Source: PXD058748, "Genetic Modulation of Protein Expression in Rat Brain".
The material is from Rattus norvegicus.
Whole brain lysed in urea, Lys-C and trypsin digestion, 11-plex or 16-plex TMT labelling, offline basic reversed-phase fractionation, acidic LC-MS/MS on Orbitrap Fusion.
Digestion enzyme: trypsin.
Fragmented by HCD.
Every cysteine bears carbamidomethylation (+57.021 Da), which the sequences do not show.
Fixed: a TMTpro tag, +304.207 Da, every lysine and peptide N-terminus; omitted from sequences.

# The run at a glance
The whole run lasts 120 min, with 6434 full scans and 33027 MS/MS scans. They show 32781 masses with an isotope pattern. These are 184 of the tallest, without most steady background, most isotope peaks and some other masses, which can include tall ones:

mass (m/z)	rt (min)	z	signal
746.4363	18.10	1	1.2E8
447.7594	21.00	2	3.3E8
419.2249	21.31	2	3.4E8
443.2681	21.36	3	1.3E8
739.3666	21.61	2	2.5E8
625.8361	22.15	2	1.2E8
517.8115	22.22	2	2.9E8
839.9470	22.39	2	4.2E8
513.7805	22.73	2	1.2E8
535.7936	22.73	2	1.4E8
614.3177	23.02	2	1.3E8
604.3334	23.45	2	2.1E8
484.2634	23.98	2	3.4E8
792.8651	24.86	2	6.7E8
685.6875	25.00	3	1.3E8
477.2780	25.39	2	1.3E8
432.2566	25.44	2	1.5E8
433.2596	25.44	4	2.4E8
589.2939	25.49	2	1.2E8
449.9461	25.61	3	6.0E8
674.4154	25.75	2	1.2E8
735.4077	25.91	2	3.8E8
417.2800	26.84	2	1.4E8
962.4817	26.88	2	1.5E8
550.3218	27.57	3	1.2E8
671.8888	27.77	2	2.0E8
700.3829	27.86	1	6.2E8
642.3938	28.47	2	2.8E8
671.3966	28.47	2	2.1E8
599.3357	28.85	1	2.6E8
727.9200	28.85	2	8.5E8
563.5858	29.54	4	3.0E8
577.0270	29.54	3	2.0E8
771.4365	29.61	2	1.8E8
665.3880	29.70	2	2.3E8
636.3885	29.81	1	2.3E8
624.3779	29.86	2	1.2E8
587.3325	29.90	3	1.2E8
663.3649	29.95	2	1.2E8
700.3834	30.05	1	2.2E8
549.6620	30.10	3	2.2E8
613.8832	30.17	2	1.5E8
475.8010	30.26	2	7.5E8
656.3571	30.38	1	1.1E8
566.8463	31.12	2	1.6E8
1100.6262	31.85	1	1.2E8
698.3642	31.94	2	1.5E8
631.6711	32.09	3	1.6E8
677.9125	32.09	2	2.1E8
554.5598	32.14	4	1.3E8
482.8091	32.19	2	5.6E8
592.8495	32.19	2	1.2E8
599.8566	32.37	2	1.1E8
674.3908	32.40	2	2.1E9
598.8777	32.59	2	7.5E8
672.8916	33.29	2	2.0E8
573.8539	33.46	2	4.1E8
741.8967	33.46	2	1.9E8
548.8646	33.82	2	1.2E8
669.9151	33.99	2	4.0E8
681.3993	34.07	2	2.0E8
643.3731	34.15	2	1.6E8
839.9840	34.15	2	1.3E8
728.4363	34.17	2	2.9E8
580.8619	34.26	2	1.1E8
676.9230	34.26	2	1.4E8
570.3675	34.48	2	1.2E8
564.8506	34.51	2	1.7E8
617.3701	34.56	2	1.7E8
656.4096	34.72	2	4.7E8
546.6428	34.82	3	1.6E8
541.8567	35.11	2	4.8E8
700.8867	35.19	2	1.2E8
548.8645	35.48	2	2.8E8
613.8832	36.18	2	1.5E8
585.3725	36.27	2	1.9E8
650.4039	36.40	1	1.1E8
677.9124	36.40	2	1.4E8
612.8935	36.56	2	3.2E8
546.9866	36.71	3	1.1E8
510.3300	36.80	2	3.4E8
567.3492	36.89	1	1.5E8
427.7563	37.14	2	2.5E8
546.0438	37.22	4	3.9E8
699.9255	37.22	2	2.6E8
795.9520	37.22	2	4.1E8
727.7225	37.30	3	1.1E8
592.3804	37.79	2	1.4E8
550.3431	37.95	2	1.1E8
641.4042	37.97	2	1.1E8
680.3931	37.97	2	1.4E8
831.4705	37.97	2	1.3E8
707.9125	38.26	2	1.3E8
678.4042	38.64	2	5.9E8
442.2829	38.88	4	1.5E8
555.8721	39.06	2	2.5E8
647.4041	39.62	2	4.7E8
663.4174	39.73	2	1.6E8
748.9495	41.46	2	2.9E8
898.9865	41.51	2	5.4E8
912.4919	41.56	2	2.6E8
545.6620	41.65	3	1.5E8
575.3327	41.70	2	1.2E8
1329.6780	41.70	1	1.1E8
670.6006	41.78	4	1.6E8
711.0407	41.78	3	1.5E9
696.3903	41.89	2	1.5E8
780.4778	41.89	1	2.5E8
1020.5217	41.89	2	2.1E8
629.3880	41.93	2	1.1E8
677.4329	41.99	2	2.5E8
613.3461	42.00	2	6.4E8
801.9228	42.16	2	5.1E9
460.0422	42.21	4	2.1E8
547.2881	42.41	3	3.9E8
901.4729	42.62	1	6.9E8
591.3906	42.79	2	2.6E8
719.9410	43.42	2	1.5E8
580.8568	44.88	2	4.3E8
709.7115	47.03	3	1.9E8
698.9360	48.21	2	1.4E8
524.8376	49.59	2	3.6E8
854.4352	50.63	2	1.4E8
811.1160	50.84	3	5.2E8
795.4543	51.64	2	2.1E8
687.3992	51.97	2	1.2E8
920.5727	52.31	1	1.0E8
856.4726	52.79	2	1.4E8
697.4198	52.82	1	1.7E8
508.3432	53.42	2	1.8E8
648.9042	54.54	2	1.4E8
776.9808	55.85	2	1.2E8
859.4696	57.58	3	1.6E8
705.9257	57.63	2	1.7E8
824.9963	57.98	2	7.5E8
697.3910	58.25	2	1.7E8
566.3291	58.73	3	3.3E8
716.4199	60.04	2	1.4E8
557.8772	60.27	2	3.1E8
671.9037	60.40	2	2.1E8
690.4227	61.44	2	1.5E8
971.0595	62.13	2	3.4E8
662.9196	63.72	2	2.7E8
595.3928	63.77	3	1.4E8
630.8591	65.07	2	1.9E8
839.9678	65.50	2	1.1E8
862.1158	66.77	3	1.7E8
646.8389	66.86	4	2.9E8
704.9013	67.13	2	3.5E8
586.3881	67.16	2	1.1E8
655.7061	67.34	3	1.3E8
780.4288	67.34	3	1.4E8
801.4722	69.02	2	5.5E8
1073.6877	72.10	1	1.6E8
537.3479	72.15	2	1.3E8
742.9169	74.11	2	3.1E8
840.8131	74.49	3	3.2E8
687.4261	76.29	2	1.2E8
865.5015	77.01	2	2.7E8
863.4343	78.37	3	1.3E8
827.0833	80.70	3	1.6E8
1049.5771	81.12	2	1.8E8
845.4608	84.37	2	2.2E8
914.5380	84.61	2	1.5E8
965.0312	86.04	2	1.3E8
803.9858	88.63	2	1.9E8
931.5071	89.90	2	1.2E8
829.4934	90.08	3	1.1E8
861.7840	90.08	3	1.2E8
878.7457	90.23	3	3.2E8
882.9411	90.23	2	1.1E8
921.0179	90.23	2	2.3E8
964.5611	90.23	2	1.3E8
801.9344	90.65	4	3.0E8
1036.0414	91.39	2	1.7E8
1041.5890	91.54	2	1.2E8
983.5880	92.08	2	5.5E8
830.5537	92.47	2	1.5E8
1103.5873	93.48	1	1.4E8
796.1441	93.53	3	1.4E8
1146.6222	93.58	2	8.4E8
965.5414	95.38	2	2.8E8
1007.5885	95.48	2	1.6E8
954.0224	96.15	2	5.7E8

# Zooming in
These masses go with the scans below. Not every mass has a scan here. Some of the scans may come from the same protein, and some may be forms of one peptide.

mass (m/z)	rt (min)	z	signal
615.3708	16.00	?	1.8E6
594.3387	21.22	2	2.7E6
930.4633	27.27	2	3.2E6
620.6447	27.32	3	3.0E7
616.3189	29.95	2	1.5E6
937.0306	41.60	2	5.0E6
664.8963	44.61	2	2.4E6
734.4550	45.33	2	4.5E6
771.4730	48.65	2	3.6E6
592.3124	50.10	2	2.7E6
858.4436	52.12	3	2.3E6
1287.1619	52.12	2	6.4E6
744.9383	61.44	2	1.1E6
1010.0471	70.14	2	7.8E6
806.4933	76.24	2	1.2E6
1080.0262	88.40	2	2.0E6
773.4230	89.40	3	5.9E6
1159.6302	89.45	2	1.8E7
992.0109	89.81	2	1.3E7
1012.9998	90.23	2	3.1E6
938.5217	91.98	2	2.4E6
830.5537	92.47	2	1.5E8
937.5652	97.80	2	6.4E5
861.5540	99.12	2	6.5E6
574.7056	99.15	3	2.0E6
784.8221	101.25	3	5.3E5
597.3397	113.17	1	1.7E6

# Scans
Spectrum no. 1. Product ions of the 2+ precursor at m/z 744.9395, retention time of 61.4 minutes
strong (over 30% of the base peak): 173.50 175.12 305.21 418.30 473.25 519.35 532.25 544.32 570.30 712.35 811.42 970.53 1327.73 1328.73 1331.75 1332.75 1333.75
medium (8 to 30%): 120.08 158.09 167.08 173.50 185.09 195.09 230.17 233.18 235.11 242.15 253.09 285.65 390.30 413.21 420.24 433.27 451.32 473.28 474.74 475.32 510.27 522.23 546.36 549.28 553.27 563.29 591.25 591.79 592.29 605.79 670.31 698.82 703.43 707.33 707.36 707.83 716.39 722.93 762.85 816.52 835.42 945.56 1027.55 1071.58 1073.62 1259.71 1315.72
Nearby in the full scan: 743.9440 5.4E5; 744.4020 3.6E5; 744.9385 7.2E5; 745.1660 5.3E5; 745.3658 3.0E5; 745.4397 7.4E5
Assignments: 158.09 is y1-NH3, 175.12 is y1, 242.15 is internal AGL, 305.21 is cleaved tag, 390.30 is a1, 418.30 is b1, 473.28 is y4, 519.35 is b2, 544.32 is y5, 703.43 is b4, 816.52 is b5, 945.56 is b6, 970.53 is y9, 1071.58 is y10, 1073.62 is b8
First choice: LTPSLEAGLQR (99%)
From: Vacuolar protein sorting-associated protein 11 homolog (Vps11, D3ZTB4)

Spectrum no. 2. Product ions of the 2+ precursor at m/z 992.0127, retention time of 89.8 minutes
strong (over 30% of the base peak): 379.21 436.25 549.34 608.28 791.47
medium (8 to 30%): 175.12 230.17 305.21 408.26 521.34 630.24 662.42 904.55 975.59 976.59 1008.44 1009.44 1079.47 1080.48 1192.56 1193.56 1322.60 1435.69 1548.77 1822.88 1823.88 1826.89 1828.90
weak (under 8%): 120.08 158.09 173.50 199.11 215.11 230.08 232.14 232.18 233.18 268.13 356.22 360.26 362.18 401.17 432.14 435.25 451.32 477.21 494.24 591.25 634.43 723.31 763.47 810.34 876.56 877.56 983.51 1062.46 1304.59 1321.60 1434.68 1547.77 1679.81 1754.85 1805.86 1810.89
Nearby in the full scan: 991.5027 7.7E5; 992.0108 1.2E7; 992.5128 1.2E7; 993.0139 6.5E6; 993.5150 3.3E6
Assignments: 120.08 is immonium F, 158.09 is y1-NH3, 175.12 is y1, 199.11 is internal PT, 215.11 is y2-NH3, 230.08 is internal DN, 232.14 is y2, 305.21 is cleaved tag, 356.22 is internal ILE, 362.18 is y3-NH3, 379.21 is y3, 401.17 is internal PTSD, 408.26 is a1, 432.14 is internal SDND, 436.25 is b1, 477.21 is y4-NH3, 494.24 is y4, 521.34 is a2, 549.34 is b2, 591.25 is y5-NH3, 608.28 is y5, 630.24 is internal PTSDND, 634.43 is a3, 662.42 is b3, 723.31 is y6, 763.47 is a4, 791.47 is b4, 810.34 is y7, 876.56 is a5, 904.55 is b5, 975.59 is b6, 976.59 is b6 M+1, 1008.44 is y9, 1009.44 is y9 M+1, 1079.47 is y10, 1080.48 is y10 M+1, 1192.56 is y11, 1321.60 is y12, 1434.68 is y13, 1547.77 is y14
First choice: MILEIAPTSDNDFGR (99%)
From: Neural cell adhesion molecule 2 (Ncam2, A0ABK0LEM6)

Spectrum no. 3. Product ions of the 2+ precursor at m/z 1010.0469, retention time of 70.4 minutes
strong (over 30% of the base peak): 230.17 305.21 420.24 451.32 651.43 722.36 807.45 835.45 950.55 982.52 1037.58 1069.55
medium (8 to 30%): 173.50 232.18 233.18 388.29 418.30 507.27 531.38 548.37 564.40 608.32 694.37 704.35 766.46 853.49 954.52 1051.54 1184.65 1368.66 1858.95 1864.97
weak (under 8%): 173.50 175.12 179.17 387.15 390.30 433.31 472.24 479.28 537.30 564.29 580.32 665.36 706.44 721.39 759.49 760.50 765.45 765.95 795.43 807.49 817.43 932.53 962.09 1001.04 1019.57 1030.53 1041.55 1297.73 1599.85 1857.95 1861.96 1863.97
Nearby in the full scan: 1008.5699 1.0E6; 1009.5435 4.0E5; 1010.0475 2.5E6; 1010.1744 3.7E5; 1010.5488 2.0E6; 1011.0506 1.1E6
Assignments: 305.21 is cleaved tag, 387.15 is internal SPSD, 420.24 is b1, 433.31 is y1-H2O, 451.32 is y1, 479.28 is a2, 507.27 is b2, 564.40 is y2, 580.32 is a3, 608.32 is b3, 651.43 is y3, 694.37 is a4, 704.35 is b4-H2O, 722.36 is b4, 766.46 is y4, 807.45 is a5, 817.43 is b5-H2O, 835.45 is b5, 853.49 is y5, 932.53 is y6-H2O, 950.55 is y6, 954.52 is a6, 982.52 is b6, 1001.04 is prec-H2O++, 1019.57 is y7-H2O, 1037.58 is y7, 1041.55 is a7, 1051.54 is b7-H2O, 1069.55 is b7, 1184.65 is y8, 1297.73 is y9, 1368.66 is b10, 1599.85 is y12
First choice: DSTNIFSPSDSLK (99%)
From: Ataxin-10 (Atxn10, Q9ER24)

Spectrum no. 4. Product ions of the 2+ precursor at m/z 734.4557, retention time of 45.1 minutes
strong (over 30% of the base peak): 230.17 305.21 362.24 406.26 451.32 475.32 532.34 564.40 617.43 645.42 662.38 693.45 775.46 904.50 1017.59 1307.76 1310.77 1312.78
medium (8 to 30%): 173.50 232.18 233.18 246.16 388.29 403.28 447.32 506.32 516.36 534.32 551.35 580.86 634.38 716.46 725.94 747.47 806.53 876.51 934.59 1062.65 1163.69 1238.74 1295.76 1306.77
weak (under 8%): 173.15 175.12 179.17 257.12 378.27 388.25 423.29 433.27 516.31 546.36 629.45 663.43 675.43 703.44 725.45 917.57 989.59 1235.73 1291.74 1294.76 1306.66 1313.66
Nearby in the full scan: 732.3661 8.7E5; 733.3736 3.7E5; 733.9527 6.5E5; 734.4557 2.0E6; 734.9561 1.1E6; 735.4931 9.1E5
Assignments: 257.12 is internal QQ, 305.21 is cleaved tag, 378.27 is a1, 406.26 is b1, 451.32 is y1, 506.32 is a2, 516.31 is b2-H2O, 534.32 is b2, 564.40 is y2, 634.38 is a3, 662.38 is b3, 675.43 is y3-H2O, 693.45 is y3, 725.45 is prec-H2O++, 725.94 is prec-NH3++, 747.47 is a4, 775.46 is b4, 806.53 is y4, 876.51 is a5, 904.50 is b5, 917.57 is y5-NH3, 934.59 is y5, 989.59 is a6, 1017.59 is b6, 1062.65 is y6
First choice: TQQLEIK (90%); TQQLELK (10%)
From: Growth arrest-specific protein 7 (Gas7, O55148) (or a close relative)

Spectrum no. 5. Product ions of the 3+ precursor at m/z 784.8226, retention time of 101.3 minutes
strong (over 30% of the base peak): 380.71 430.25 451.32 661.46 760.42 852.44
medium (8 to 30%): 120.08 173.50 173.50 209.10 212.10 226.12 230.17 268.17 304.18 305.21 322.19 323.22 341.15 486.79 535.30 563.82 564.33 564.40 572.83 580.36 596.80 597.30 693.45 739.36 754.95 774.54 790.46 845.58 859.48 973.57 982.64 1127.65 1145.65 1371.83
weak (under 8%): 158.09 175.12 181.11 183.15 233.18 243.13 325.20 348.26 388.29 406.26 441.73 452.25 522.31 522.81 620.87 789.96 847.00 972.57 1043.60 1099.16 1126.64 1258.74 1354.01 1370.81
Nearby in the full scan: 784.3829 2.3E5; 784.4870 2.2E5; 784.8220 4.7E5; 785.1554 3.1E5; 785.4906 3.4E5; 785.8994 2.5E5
Assignments: 305.21 is cleaved tag, 322.19 is internal LHA, 406.26 is b1, 451.32 is y1, 535.30 is b2, 564.40 is y2, 661.46 is y3, 760.42 is b4, 774.54 is y4, 789.96 is b12++, 845.58 is y5, 859.48 is b5, 972.57 is b6, 973.57 is b6 M+1, 982.64 is y6, 1043.60 is b7, 1126.64 is b8-H2O, 1370.81 is b10
First choice: TEPQVLATLLHALPLK (99%)
From: Importin 4 (Predicted), isoform CRA_b (Ipo4, A6KH24)

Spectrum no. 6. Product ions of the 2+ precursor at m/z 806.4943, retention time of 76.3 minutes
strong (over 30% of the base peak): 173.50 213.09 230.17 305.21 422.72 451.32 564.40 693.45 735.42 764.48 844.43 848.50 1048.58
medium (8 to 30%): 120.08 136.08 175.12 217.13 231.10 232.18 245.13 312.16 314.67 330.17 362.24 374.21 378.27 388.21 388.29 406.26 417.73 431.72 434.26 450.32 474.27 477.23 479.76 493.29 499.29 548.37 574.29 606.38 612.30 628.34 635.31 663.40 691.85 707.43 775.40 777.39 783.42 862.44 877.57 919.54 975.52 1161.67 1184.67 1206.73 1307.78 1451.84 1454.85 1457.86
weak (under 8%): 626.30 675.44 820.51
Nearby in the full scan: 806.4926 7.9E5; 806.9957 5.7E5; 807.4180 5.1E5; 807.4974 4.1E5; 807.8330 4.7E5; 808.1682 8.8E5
Assignments: 305.21 is cleaved tag, 312.16 is internal SLE-H2O, 330.17 is internal SLE, 378.27 is a1, 406.26 is b1, 451.32 is y1, 493.29 is b2, 564.40 is y2, 606.38 is b3, 675.44 is y3-H2O, 693.45 is y3, 707.43 is a4, 735.42 is b4, 764.48 is y4, 820.51 is a5, 848.50 is b5, 877.57 is y5, 919.54 is b6, 1048.58 is b7, 1161.67 is b8, 1206.73 is y8
First choice: TSLEIAELK (99%)
From: YEATS domain-containing protein 4 (Yeats4, A6IGR9)

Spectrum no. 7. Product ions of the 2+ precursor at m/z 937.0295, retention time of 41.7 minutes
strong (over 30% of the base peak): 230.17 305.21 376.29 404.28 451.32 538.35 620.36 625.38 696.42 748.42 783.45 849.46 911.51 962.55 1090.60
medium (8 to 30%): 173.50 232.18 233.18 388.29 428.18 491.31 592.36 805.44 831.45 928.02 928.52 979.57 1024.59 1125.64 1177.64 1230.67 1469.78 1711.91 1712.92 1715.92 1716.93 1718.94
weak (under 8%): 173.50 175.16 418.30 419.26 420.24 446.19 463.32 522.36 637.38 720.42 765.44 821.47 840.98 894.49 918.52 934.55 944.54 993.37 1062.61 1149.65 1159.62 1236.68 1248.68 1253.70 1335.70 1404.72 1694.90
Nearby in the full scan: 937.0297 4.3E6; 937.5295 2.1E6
Assignments: 305.21 is cleaved tag, 376.29 is a1, 404.28 is b1, 446.19 is internal SEQT, 451.32 is y1, 463.32 is a2, 491.31 is b2, 538.35 is y2, 592.36 is a3, 620.36 is b3, 625.38 is y3, 696.42 is y4, 720.42 is a4, 748.42 is b4, 765.44 is y5-H2O, 783.45 is y5, 821.47 is a5, 831.45 is b5-H2O, 849.46 is b5, 894.49 is y6-NH3, 911.51 is y6, 928.02 is prec-H2O++, 928.52 is prec-NH3++, 934.55 is a6, 944.54 is b6-H2O, 962.55 is b6, 1024.59 is y7, 1062.61 is a7, 1090.60 is b7, 1125.64 is y8, 1149.65 is a8, 1159.62 is b8-H2O, 1177.64 is b8, 1230.67 is b9-H2O, 1236.68 is y9-NH3, 1248.68 is b9, 1253.70 is y9, 1335.70 is b10, 1404.72 is b11-H2O, 1469.78 is y11
First choice: VSEQTLQSASSK (99%)
From: Synaptojanin-1 (Synj1, Q62910)

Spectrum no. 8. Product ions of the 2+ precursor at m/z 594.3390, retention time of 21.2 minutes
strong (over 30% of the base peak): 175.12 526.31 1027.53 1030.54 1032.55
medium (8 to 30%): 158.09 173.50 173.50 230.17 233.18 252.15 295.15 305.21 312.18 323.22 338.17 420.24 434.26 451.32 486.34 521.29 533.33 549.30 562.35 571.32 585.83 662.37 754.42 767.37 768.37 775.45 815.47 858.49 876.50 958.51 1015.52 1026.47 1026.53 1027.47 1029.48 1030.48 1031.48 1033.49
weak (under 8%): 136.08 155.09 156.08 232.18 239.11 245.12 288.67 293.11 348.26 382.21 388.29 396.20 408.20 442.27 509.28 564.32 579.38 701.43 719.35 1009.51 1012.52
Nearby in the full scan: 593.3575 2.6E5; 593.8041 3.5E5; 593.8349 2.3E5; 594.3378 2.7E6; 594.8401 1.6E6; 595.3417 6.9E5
Assignments: 158.09 is y1-NH3, 175.12 is y1, 295.15 is y2-NH3, 305.21 is cleaved tag, 312.18 is y2, 396.20 is y3-NH3, 434.26 is b1, 509.28 is y4-NH3, 526.31 is y4, 533.33 is b2, 585.83 is prec-NH3++, 662.37 is b3, 754.42 is y6, 775.45 is b4, 858.49 is b5-H2O, 876.50 is b5
First choice: EVELTHR (99%)
From: U4/U6 small nuclear ribonucleoprotein Prp3 (Prpf3, A0A8I6GK69)

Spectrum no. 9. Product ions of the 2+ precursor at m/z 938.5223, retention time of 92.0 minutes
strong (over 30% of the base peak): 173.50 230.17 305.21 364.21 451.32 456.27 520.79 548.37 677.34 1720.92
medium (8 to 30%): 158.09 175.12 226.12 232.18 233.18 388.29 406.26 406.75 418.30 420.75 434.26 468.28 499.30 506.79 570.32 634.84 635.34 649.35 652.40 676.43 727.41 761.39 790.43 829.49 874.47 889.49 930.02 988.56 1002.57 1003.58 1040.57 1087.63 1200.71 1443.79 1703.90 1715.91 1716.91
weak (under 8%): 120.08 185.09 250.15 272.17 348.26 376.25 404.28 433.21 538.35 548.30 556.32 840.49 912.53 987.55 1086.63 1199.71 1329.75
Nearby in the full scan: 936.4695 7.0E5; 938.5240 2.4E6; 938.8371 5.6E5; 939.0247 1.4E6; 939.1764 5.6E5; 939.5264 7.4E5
Assignments: 158.09 is y1-NH3, 175.12 is y1, 305.21 is cleaved tag, 406.26 is a1, 433.21 is y4, 434.26 is b1, 548.30 is b2, 649.35 is a3, 677.34 is b3, 761.39 is y8, 790.43 is b4, 874.47 is y9, 889.49 is b5, 930.02 is prec-NH3++, 987.55 is y10, 1002.57 is b6, 1086.63 is y11, 1199.71 is y12
First choice: ENEIVLLSGLASGNR (99%)
From: A-kinase anchor protein SPHKAP (Sphkap, P0C6C0)

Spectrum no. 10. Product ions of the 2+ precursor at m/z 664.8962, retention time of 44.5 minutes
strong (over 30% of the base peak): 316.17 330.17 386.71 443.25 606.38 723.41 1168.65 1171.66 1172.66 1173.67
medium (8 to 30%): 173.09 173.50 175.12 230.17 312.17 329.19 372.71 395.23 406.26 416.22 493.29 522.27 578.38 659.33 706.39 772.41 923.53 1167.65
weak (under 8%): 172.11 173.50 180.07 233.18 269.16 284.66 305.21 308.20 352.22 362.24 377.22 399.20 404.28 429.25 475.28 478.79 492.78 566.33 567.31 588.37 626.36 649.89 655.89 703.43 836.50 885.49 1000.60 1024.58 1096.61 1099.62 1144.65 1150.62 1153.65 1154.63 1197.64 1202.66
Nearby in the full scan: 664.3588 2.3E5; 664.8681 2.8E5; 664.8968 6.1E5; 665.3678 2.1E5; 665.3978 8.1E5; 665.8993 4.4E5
Assignments: 175.12 is y1, 305.21 is cleaved tag, 308.20 is internal LPP, 312.17 is y3-NH3, 329.19 is y3, 395.23 is internal SLPP, 399.20 is y4-NH3, 406.26 is b1, 416.22 is y4, 475.28 is b2-H2O, 493.29 is b2, 578.38 is a3, 588.37 is b3-H2O, 606.38 is b3, 626.36 is y6, 655.89 is prec-H2O++, 703.43 is b4, 706.39 is y7-NH3, 723.41 is y7, 836.50 is y8, 923.53 is y9, 1000.60 is b7
First choice: TSLPPISPGR (99%)
From: Disks large homolog 2 (Dlg2, Q63622)

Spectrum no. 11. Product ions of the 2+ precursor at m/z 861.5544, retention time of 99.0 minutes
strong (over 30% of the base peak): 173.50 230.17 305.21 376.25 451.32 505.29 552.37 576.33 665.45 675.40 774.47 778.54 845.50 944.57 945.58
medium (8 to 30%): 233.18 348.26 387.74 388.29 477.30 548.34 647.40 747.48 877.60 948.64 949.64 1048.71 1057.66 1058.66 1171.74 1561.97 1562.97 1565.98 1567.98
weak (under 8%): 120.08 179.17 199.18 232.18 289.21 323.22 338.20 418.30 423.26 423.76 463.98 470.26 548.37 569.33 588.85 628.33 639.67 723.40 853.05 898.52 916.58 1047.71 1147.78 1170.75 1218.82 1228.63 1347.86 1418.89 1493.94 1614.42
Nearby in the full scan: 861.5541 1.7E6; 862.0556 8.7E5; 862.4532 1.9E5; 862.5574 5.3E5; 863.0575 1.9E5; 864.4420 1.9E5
Assignments: 305.21 is cleaved tag, 348.26 is a1, 376.25 is b1, 451.32 is y1, 477.30 is a2, 505.29 is b2, 548.34 is a3, 552.37 is y2, 576.33 is b3, 647.40 is a4, 665.45 is y3, 675.40 is b4, 774.47 is b5, 778.54 is y4, 845.50 is b6, 877.60 is y5, 916.58 is a7, 944.57 is b7, 948.64 is y6, 1047.71 is y7, 1057.66 is b8, 1170.75 is b9
First choice: AEAVVAVLLTK (99%)
From: Fatty acid synthase (Fasn, P12785)

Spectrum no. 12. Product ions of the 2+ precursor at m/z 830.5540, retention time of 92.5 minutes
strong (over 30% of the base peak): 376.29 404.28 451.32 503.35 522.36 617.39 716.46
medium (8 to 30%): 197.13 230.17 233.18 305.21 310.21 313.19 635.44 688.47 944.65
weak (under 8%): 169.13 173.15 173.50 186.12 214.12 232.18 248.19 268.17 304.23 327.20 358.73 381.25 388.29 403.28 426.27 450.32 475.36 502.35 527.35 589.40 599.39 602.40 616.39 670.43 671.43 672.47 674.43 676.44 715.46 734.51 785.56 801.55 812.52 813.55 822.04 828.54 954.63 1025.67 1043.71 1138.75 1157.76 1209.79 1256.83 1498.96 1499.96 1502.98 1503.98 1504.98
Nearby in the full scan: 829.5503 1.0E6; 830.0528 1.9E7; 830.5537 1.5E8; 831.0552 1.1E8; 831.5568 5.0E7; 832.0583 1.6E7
Assignments: 169.13 is internal PV-CO, 186.12 is internal VN-CO, 197.13 is internal PV, 214.12 is internal VN, 305.21 is cleaved tag, 310.21 is internal VIP, 313.19 is internal VNV, 327.20 is internal NVI, 376.29 is a1, 381.25 is internal PVIA, 404.28 is b1, 426.27 is internal VNVI, 451.32 is y1, 475.36 is a2, 503.35 is b2, 522.36 is y2, 589.40 is a3, 599.39 is b3-H2O, 617.39 is b3, 635.44 is y3, 688.47 is a4, 716.46 is b4, 734.51 is y4, 812.52 is b5-NH3, 822.04 is prec-NH3++, 944.65 is y6, 1025.67 is b7, 1043.71 is y7, 1138.75 is b8, 1157.76 is y8, 1209.79 is b9, 1256.83 is y9
First choice: VVNVIPVIAK (99%)
From: Neuronal-specific septin-3 (Septin3, Q9WU34)

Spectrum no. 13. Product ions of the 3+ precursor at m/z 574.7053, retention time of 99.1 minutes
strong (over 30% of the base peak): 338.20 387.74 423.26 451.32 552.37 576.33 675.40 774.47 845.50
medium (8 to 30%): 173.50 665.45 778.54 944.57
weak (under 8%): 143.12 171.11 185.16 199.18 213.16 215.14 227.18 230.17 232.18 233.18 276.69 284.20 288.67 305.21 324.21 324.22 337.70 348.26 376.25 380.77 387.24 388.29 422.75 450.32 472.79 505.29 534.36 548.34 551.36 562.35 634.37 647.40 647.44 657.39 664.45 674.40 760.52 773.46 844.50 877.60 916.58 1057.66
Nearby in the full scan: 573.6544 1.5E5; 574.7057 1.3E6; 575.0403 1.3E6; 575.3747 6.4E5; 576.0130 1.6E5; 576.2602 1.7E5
Same neutral mass as scan 11, at another charge and at about the same time. Shared peaks include that scan's b6, b7, b8, y1, y2, y3, y4 and y5.
Assignments: 143.12 is internal AV-CO, 171.11 is internal AV, 185.16 is internal VL-CO, 199.18 is internal LL-CO, 213.16 is internal VL, 215.14 is internal LT, 227.18 is internal LL, 276.69 is y2++, 284.20 is internal AVL, 305.21 is cleaved tag, 324.22 is y3-H2O++, 348.26 is a1, 376.25 is b1, 380.77 is y4-H2O++, 451.32 is y1, 505.29 is b2, 534.36 is y2-H2O, 548.34 is a3, 552.37 is y2, 576.33 is b3, 647.40 is a4, 647.44 is y3-H2O, 657.39 is b4-H2O, 665.45 is y3, 675.40 is b4, 760.52 is y4-H2O, 774.47 is b5, 778.54 is y4, 845.50 is b6, 877.60 is y5, 916.58 is a7, 944.57 is b7, 1057.66 is b8
First choice: AEAVVAVLLTK (99%)
From: Fatty acid synthase (Fasn, P12785)

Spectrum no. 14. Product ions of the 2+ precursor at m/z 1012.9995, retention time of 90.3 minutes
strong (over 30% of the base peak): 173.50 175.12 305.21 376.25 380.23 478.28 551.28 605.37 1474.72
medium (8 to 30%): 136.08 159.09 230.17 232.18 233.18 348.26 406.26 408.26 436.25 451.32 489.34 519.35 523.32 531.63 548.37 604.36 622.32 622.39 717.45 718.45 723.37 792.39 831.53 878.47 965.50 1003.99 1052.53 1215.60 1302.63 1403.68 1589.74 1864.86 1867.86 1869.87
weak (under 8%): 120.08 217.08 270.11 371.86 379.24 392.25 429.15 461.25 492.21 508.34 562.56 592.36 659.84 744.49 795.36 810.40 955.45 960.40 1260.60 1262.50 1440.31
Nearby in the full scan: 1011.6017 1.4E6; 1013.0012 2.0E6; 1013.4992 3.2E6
Assignments: 120.08 is immonium F, 136.08 is immonium Y, 175.12 is y1, 305.21 is cleaved tag, 408.26 is a1, 436.25 is b1, 461.25 is y4-NH3, 478.28 is y4, 551.28 is b2, 622.32 is b3, 723.37 is b4, 792.39 is b5-H2O, 810.40 is b5, 878.47 is y8, 955.45 is b6-H2O, 965.50 is y9, 1003.99 is prec-H2O++, 1052.53 is y10, 1215.60 is y11, 1260.60 is b9, 1302.63 is y12, 1403.68 is y13, 1474.72 is y14, 1589.74 is y15
First choice: MDATSYSSIASEFGVR (99%)
From: Protein disulfide-isomerase TMX3 (Tmx3, M0R402)

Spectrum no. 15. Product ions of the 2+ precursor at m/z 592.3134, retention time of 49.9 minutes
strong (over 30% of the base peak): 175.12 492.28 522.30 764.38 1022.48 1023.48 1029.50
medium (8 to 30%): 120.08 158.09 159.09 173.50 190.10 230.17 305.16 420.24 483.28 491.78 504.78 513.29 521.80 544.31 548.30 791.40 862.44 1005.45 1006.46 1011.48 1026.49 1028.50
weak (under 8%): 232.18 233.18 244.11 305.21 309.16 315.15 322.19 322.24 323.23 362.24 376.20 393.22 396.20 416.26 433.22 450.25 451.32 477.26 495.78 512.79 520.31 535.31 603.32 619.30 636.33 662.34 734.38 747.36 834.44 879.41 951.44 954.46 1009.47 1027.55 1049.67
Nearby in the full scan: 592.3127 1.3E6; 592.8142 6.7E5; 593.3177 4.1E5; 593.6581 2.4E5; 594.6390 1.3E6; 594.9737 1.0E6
Assignments: 120.08 is immonium F, 158.09 is y1-NH3, 159.09 is immonium W, 175.12 is y1, 305.16 is y2-NH3, 305.21 is cleaved tag, 315.15 is internal GAW, 322.19 is y2, 376.20 is y3-NH3, 393.22 is y3, 420.24 is b1, 433.22 is y4-NH3, 450.25 is y4, 477.26 is b2, 520.31 is a3, 548.30 is b3, 619.30 is y5-NH3, 636.33 is y5, 734.38 is b4, 747.36 is y7-NH3, 764.38 is y7, 791.40 is b5, 834.44 is a6, 862.44 is b6
First choice: DGAWGAFR (99%)
From: Fatty acid synthase (Fasn, P12785)

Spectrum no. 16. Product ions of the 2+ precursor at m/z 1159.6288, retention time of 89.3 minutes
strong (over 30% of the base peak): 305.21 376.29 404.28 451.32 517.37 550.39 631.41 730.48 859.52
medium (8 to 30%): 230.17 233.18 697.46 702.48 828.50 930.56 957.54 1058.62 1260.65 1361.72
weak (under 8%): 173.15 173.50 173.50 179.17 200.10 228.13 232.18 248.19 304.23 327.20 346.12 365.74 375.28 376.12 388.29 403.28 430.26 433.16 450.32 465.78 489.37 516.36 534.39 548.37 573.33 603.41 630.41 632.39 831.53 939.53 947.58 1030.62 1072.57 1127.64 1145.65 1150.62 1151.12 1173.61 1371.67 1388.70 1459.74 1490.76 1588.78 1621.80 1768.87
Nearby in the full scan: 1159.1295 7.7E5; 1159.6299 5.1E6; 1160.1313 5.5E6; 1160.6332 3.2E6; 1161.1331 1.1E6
Assignments: 200.10 is internal AQ, 228.13 is internal LN, 305.21 is cleaved tag, 327.20 is internal LNV, 346.12 is internal TDE, 376.12 is internal DEM, 376.29 is a1, 404.28 is b1, 433.16 is internal STDE, 451.32 is y1, 489.37 is a2, 517.37 is b2, 550.39 is y2, 603.41 is a3, 631.41 is b3, 697.46 is y3, 702.48 is a4, 730.48 is b4, 828.50 is y4, 831.53 is a5, 859.52 is b5, 930.56 is b6, 939.53 is y5-H2O, 957.54 is y5, 1030.62 is a7, 1058.62 is b7, 1072.57 is y6, 1127.64 is b8-H2O, 1145.65 is b8, 1150.62 is prec-H2O++, 1151.12 is prec-NH3++, 1173.61 is y7, 1260.65 is y8, 1361.72 is b10, 1371.67 is y9-NH3, 1388.70 is y9, 1459.74 is y10, 1490.76 is b11, 1588.78 is y11, 1621.80 is b12, 1768.87 is b13
First choice: VLNVEAQSTDEMFVK (99%)
From: Isoform 2 of Leukocyte surface antigen CD47 (Cd47, P97829-2) (or a close relative)

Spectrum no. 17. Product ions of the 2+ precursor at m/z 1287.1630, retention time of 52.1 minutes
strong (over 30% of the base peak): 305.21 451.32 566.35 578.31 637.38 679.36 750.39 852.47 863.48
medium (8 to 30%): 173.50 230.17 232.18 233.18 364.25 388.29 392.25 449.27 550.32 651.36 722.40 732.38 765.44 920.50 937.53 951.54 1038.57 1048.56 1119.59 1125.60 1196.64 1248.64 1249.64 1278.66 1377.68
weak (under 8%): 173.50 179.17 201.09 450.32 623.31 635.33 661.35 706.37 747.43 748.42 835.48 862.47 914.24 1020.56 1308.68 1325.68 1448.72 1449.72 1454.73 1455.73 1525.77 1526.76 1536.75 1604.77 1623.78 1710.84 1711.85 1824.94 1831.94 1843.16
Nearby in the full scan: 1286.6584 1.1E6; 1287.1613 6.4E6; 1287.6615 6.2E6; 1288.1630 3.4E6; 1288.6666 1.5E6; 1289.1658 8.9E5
Assignments: 201.09 is internal AE, 305.21 is cleaved tag, 364.25 is a1, 392.25 is b1, 449.27 is b2, 451.32 is y1, 550.32 is a3, 566.35 is y2, 578.31 is b3, 637.38 is y3, 651.36 is a4, 661.35 is b4-H2O, 679.36 is b4, 722.40 is a5, 732.38 is b5-H2O, 747.43 is y4-H2O, 748.42 is y4-NH3, 750.39 is b5, 765.44 is y4, 835.48 is a6, 852.47 is y5, 863.48 is b6, 920.50 is b7, 951.54 is y6, 1020.56 is y7-H2O, 1038.57 is y7, 1048.56 is b8, 1119.59 is b9, 1125.60 is y8, 1196.64 is y9, 1248.64 is b10, 1249.64 is b10 M+1, 1278.66 is prec-NH3++, 1325.68 is y10, 1377.68 is b11, 1448.72 is b12, 1449.72 is b12 M+1, 1454.73 is y11, 1455.73 is y11 M+1, 1525.77 is y12, 1526.76 is y12 M+1, 1604.77 is b14-H2O, 1710.84 is y14, 1711.85 is y14 M+1
First choice: SGETALGQAEEASSVSQADK (99%)
From: A-kinase anchor protein 5 (Akap5, P24587)

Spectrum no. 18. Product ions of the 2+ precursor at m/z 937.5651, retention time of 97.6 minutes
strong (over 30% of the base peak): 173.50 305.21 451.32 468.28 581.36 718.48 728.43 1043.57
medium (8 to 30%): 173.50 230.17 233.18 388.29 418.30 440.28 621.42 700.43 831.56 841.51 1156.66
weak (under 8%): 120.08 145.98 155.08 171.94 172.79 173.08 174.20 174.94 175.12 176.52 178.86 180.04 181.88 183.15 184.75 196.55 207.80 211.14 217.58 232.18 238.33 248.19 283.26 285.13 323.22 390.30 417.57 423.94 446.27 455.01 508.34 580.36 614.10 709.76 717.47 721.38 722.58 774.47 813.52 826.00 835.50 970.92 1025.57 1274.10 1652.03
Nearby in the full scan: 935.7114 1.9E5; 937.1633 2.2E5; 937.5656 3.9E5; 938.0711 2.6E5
Assignments: 120.08 is immonium F, 155.08 is internal PG, 183.15 is internal LP-CO, 211.14 is internal LP, 305.21 is cleaved tag, 440.28 is a1, 451.32 is y1, 468.28 is b1, 581.36 is b2, 621.42 is y3, 700.43 is a3, 718.48 is y4, 728.43 is b3, 813.52 is a4, 831.56 is y5, 841.51 is b4, 1025.57 is b6-H2O, 1043.57 is b6, 1156.66 is b7
First choice: YLFLSDLPGIK (99%)
From: ATP synthase subunit s, mitochondrial (Dmac2l, Q5XIM4)

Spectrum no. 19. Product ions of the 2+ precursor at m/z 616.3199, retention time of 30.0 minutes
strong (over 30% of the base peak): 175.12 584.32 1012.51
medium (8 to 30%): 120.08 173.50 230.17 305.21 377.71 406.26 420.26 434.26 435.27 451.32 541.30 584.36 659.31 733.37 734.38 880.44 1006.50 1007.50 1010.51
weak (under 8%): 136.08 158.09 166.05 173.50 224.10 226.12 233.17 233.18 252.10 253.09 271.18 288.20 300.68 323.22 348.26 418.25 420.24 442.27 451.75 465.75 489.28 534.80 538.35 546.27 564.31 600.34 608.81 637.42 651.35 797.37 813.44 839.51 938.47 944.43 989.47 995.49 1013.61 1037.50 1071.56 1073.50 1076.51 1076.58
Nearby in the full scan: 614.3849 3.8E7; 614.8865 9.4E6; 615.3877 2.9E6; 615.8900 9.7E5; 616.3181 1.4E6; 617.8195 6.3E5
Assignments: 120.08 is immonium F, 158.09 is y1-NH3, 175.12 is y1, 271.18 is y2-NH3, 288.20 is y2, 305.21 is cleaved tag, 406.26 is a1, 418.25 is y3-NH3, 434.26 is b1, 435.27 is y3, 564.31 is y4, 584.32 is prec-CH4SO++, 651.35 is y5, 733.37 is b4-CH4SO, 734.38 is y6-CH4SO, 797.37 is b4, 880.44 is b5-CH4SO, 944.43 is b5
First choice: EM[Oxidation]SEFIR (99%)
From: Growth arrest-specific protein 7 (Gas7, O55148) (or a close relative)

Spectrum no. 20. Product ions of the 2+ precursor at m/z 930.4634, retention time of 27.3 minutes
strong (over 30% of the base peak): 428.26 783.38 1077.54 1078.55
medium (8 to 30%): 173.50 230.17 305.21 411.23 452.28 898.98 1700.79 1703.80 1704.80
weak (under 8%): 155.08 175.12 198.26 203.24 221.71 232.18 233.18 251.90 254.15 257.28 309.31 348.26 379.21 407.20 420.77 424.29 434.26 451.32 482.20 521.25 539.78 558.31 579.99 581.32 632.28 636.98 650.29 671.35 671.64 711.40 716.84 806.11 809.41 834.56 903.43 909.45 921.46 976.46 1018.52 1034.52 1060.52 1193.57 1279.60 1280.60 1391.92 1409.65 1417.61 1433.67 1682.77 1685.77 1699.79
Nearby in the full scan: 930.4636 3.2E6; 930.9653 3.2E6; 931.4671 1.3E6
Assignments: 175.12 is y1, 254.15 is internal PGV, 305.21 is cleaved tag, 407.20 is internal PATH, 411.23 is y4-NH3, 424.29 is a1, 428.26 is y4, 452.28 is b1, 482.20 is internal THNE, 521.25 is internal PATHN, 581.32 is b2, 650.29 is internal PATHNE, 671.35 is y6, 716.84 is b10++, 783.38 is b4, 909.45 is y8, 921.46 is prec-H2O++, 1034.52 is b7-H2O, 1060.52 is y10-NH3, 1077.54 is y10, 1279.60 is y12, 1280.60 is y12 M+1
First choice: FESDPATHNEPGVR (99%)
From: Septin-11 (Septin11, B3GNI6)

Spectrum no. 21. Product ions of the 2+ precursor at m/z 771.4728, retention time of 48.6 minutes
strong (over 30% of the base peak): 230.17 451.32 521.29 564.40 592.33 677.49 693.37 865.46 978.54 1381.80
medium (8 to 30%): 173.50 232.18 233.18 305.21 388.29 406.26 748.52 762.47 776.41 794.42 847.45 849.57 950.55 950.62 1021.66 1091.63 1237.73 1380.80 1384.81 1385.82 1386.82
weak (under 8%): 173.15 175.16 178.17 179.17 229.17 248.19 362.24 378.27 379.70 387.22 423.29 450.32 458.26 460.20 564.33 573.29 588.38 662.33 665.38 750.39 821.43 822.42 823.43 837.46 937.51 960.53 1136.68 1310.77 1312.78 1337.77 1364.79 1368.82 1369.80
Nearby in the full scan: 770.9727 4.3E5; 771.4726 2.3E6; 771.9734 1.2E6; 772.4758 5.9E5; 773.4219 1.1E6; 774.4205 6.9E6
Assignments: 305.21 is cleaved tag, 378.27 is a1, 387.22 is internal TTAI, 406.26 is b1, 451.32 is y1, 521.29 is b2, 564.33 is a3, 564.40 is y2, 592.33 is b3, 665.38 is a4, 677.49 is y3, 693.37 is b4, 748.52 is y4, 762.47 is prec-H2O++, 776.41 is b5-H2O, 794.42 is b5, 837.46 is a6, 847.45 is b6-H2O, 849.57 is y5, 865.46 is b6, 950.55 is a7, 950.62 is y6, 960.53 is b7-H2O, 978.54 is b7, 1021.66 is y7, 1091.63 is b8, 1136.68 is y8
First choice: TDATTAIIK (99%)
From: E3 ubiquitin-protein ligase HUWE1 (Huwe1, P51593)

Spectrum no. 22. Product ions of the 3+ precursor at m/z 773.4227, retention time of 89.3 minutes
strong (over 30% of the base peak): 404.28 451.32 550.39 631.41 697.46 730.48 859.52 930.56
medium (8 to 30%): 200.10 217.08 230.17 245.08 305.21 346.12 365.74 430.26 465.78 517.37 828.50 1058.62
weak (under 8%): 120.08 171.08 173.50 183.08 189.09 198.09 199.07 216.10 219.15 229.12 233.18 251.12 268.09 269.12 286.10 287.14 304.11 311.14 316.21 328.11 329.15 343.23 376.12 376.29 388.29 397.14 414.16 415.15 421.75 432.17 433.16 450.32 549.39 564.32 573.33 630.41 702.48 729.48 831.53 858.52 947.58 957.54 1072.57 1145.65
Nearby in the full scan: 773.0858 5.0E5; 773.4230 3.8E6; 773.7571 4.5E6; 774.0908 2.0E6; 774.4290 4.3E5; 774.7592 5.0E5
Same neutral mass as scan 16, at another charge and at about the same time. Recurring here: that scan's b7, b8, y1, y2, y3, y4, y5 and y6.
Assignments: 120.08 is immonium F, 171.08 is internal ST-H2O, 189.09 is internal ST, 198.09 is internal QS-H2O, 199.07 is internal TD-H2O, 200.10 is internal AQ, 216.10 is internal QS, 217.08 is internal TD, 229.12 is internal VE, 245.08 is internal DE, 269.12 is internal AQS-H2O, 286.10 is internal STD-H2O, 287.14 is internal AQS, 304.11 is internal STD, 305.21 is cleaved tag, 311.14 is internal EAQ-H2O, 328.11 is internal TDE-H2O, 329.15 is internal EAQ, 346.12 is internal TDE, 376.12 is internal DEM, 376.29 is a1, 404.28 is b1, 432.17 is internal QSTD, 433.16 is internal STDE, 451.32 is y1, 517.37 is b2, 550.39 is y2, 631.41 is b3, 697.46 is y3, 702.48 is a4, 730.48 is b4, 828.50 is y4, 831.53 is a5, 859.52 is b5, 930.56 is b6, 957.54 is y5, 1058.62 is b7, 1072.57 is y6, 1145.65 is b8
First choice: VLNVEAQSTDEMFVK (99%)
From: Isoform 2 of Leukocyte surface antigen CD47 (Cd47, P97829-2) (or a close relative)

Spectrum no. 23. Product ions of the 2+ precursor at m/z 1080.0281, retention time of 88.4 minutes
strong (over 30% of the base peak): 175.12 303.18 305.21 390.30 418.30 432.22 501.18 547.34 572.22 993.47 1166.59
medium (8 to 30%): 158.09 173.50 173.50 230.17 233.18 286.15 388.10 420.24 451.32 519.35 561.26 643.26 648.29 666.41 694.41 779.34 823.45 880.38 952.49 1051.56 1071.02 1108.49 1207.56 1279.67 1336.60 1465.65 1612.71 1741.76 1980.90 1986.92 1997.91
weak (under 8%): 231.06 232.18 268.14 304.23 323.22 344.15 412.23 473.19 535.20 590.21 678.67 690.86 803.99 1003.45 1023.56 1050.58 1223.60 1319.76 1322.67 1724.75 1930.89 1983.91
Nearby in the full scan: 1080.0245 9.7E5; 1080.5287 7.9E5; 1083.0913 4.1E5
Assignments: 158.09 is y1-NH3, 175.12 is y1, 286.15 is y2-NH3, 303.18 is y2, 305.21 is cleaved tag, 344.15 is internal EVD, 390.30 is a1, 418.30 is b1, 432.22 is y3, 473.19 is internal EEVD, 519.35 is a2, 535.20 is internal EFEE, 547.34 is b2, 561.26 is y4, 648.29 is y5, 666.41 is a3, 694.41 is b3, 779.34 is y6, 823.45 is b4, 880.38 is y7, 952.49 is b5, 993.47 is y8, 1023.56 is a6, 1051.56 is b6, 1071.02 is prec-H2O++, 1108.49 is y9, 1166.59 is b7, 1207.56 is y10, 1279.67 is b8, 1336.60 is y11, 1465.65 is y12, 1612.71 is y13, 1741.76 is y14
First choice: IEFEEVDITMSEEQR (99%)
From: SH3 domain binding glutamate-rich protein like 2 (Sh3bgrl2, A0ABK0LV52)

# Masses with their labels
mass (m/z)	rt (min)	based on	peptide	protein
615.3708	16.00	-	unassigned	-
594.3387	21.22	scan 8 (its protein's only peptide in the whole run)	EVELTHR	Prpf3 (rests on one peptide)
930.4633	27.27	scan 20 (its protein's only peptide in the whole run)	FESDPATHNEPGVR	Septin11 (rests on one peptide)
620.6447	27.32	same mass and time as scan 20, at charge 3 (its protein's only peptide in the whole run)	FESDPATHNEPGVR	Septin11 (rests on one peptide)
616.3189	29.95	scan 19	EM[Oxidation]SEFIR	Gas7 (or a close relative)
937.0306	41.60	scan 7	VSEQTLQSASSK	Synj1
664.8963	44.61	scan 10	TSLPPISPGR	Dlg2
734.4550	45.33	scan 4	TQQLEIK	Gas7 (or a close relative)
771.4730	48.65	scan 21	TDATTAIIK	Huwe1
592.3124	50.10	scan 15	DGAWGAFR	Fasn
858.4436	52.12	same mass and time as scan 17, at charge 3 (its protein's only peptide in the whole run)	SGETALGQAEEASSVSQADK	Akap5 (rests on one peptide)
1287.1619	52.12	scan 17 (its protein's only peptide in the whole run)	SGETALGQAEEASSVSQADK	Akap5 (rests on one peptide)
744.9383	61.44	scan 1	LTPSLEAGLQR	Vps11
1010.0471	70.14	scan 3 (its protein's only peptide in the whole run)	DSTNIFSPSDSLK	Atxn10 (rests on one peptide)
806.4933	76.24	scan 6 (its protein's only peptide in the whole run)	TSLEIAELK	Yeats4 (rests on one peptide)
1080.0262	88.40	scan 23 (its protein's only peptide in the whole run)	IEFEEVDITMSEEQR	Sh3bgrl2 (rests on one peptide)
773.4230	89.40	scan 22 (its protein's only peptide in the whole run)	VLNVEAQSTDEMFVK	Cd47 (or a close relative) (rests on one peptide)
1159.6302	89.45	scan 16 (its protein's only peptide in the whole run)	VLNVEAQSTDEMFVK	Cd47 (or a close relative) (rests on one peptide)
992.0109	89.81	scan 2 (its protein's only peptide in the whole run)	MILEIAPTSDNDFGR	Ncam2 (rests on one peptide)
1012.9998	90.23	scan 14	MDATSYSSIASEFGVR	Tmx3
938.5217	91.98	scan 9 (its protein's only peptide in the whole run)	ENEIVLLSGLASGNR	Sphkap (rests on one peptide)
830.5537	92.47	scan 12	VVNVIPVIAK	Septin3
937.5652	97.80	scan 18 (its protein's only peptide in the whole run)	YLFLSDLPGIK	Dmac2l (rests on one peptide)
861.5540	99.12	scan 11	AEAVVAVLLTK	Fasn
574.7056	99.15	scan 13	AEAVVAVLLTK	Fasn
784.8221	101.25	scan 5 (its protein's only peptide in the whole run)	TEPQVLATLLHALPLK	Ipo4 (rests on one peptide)
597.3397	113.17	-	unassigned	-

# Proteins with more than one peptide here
- Scans 4 and 19: 2 peptides of Growth arrest-specific protein 7 (Gas7, O55148). These scans cover residues 181-187 and 300-306 of its 422 residues. Each could also come from a close relative.
- Scans 11, 13 and 15: 2 peptides of Fatty acid synthase (Fasn, P12785). These scans cover residues 225-235 and 1501-1508 of its 2505 residues.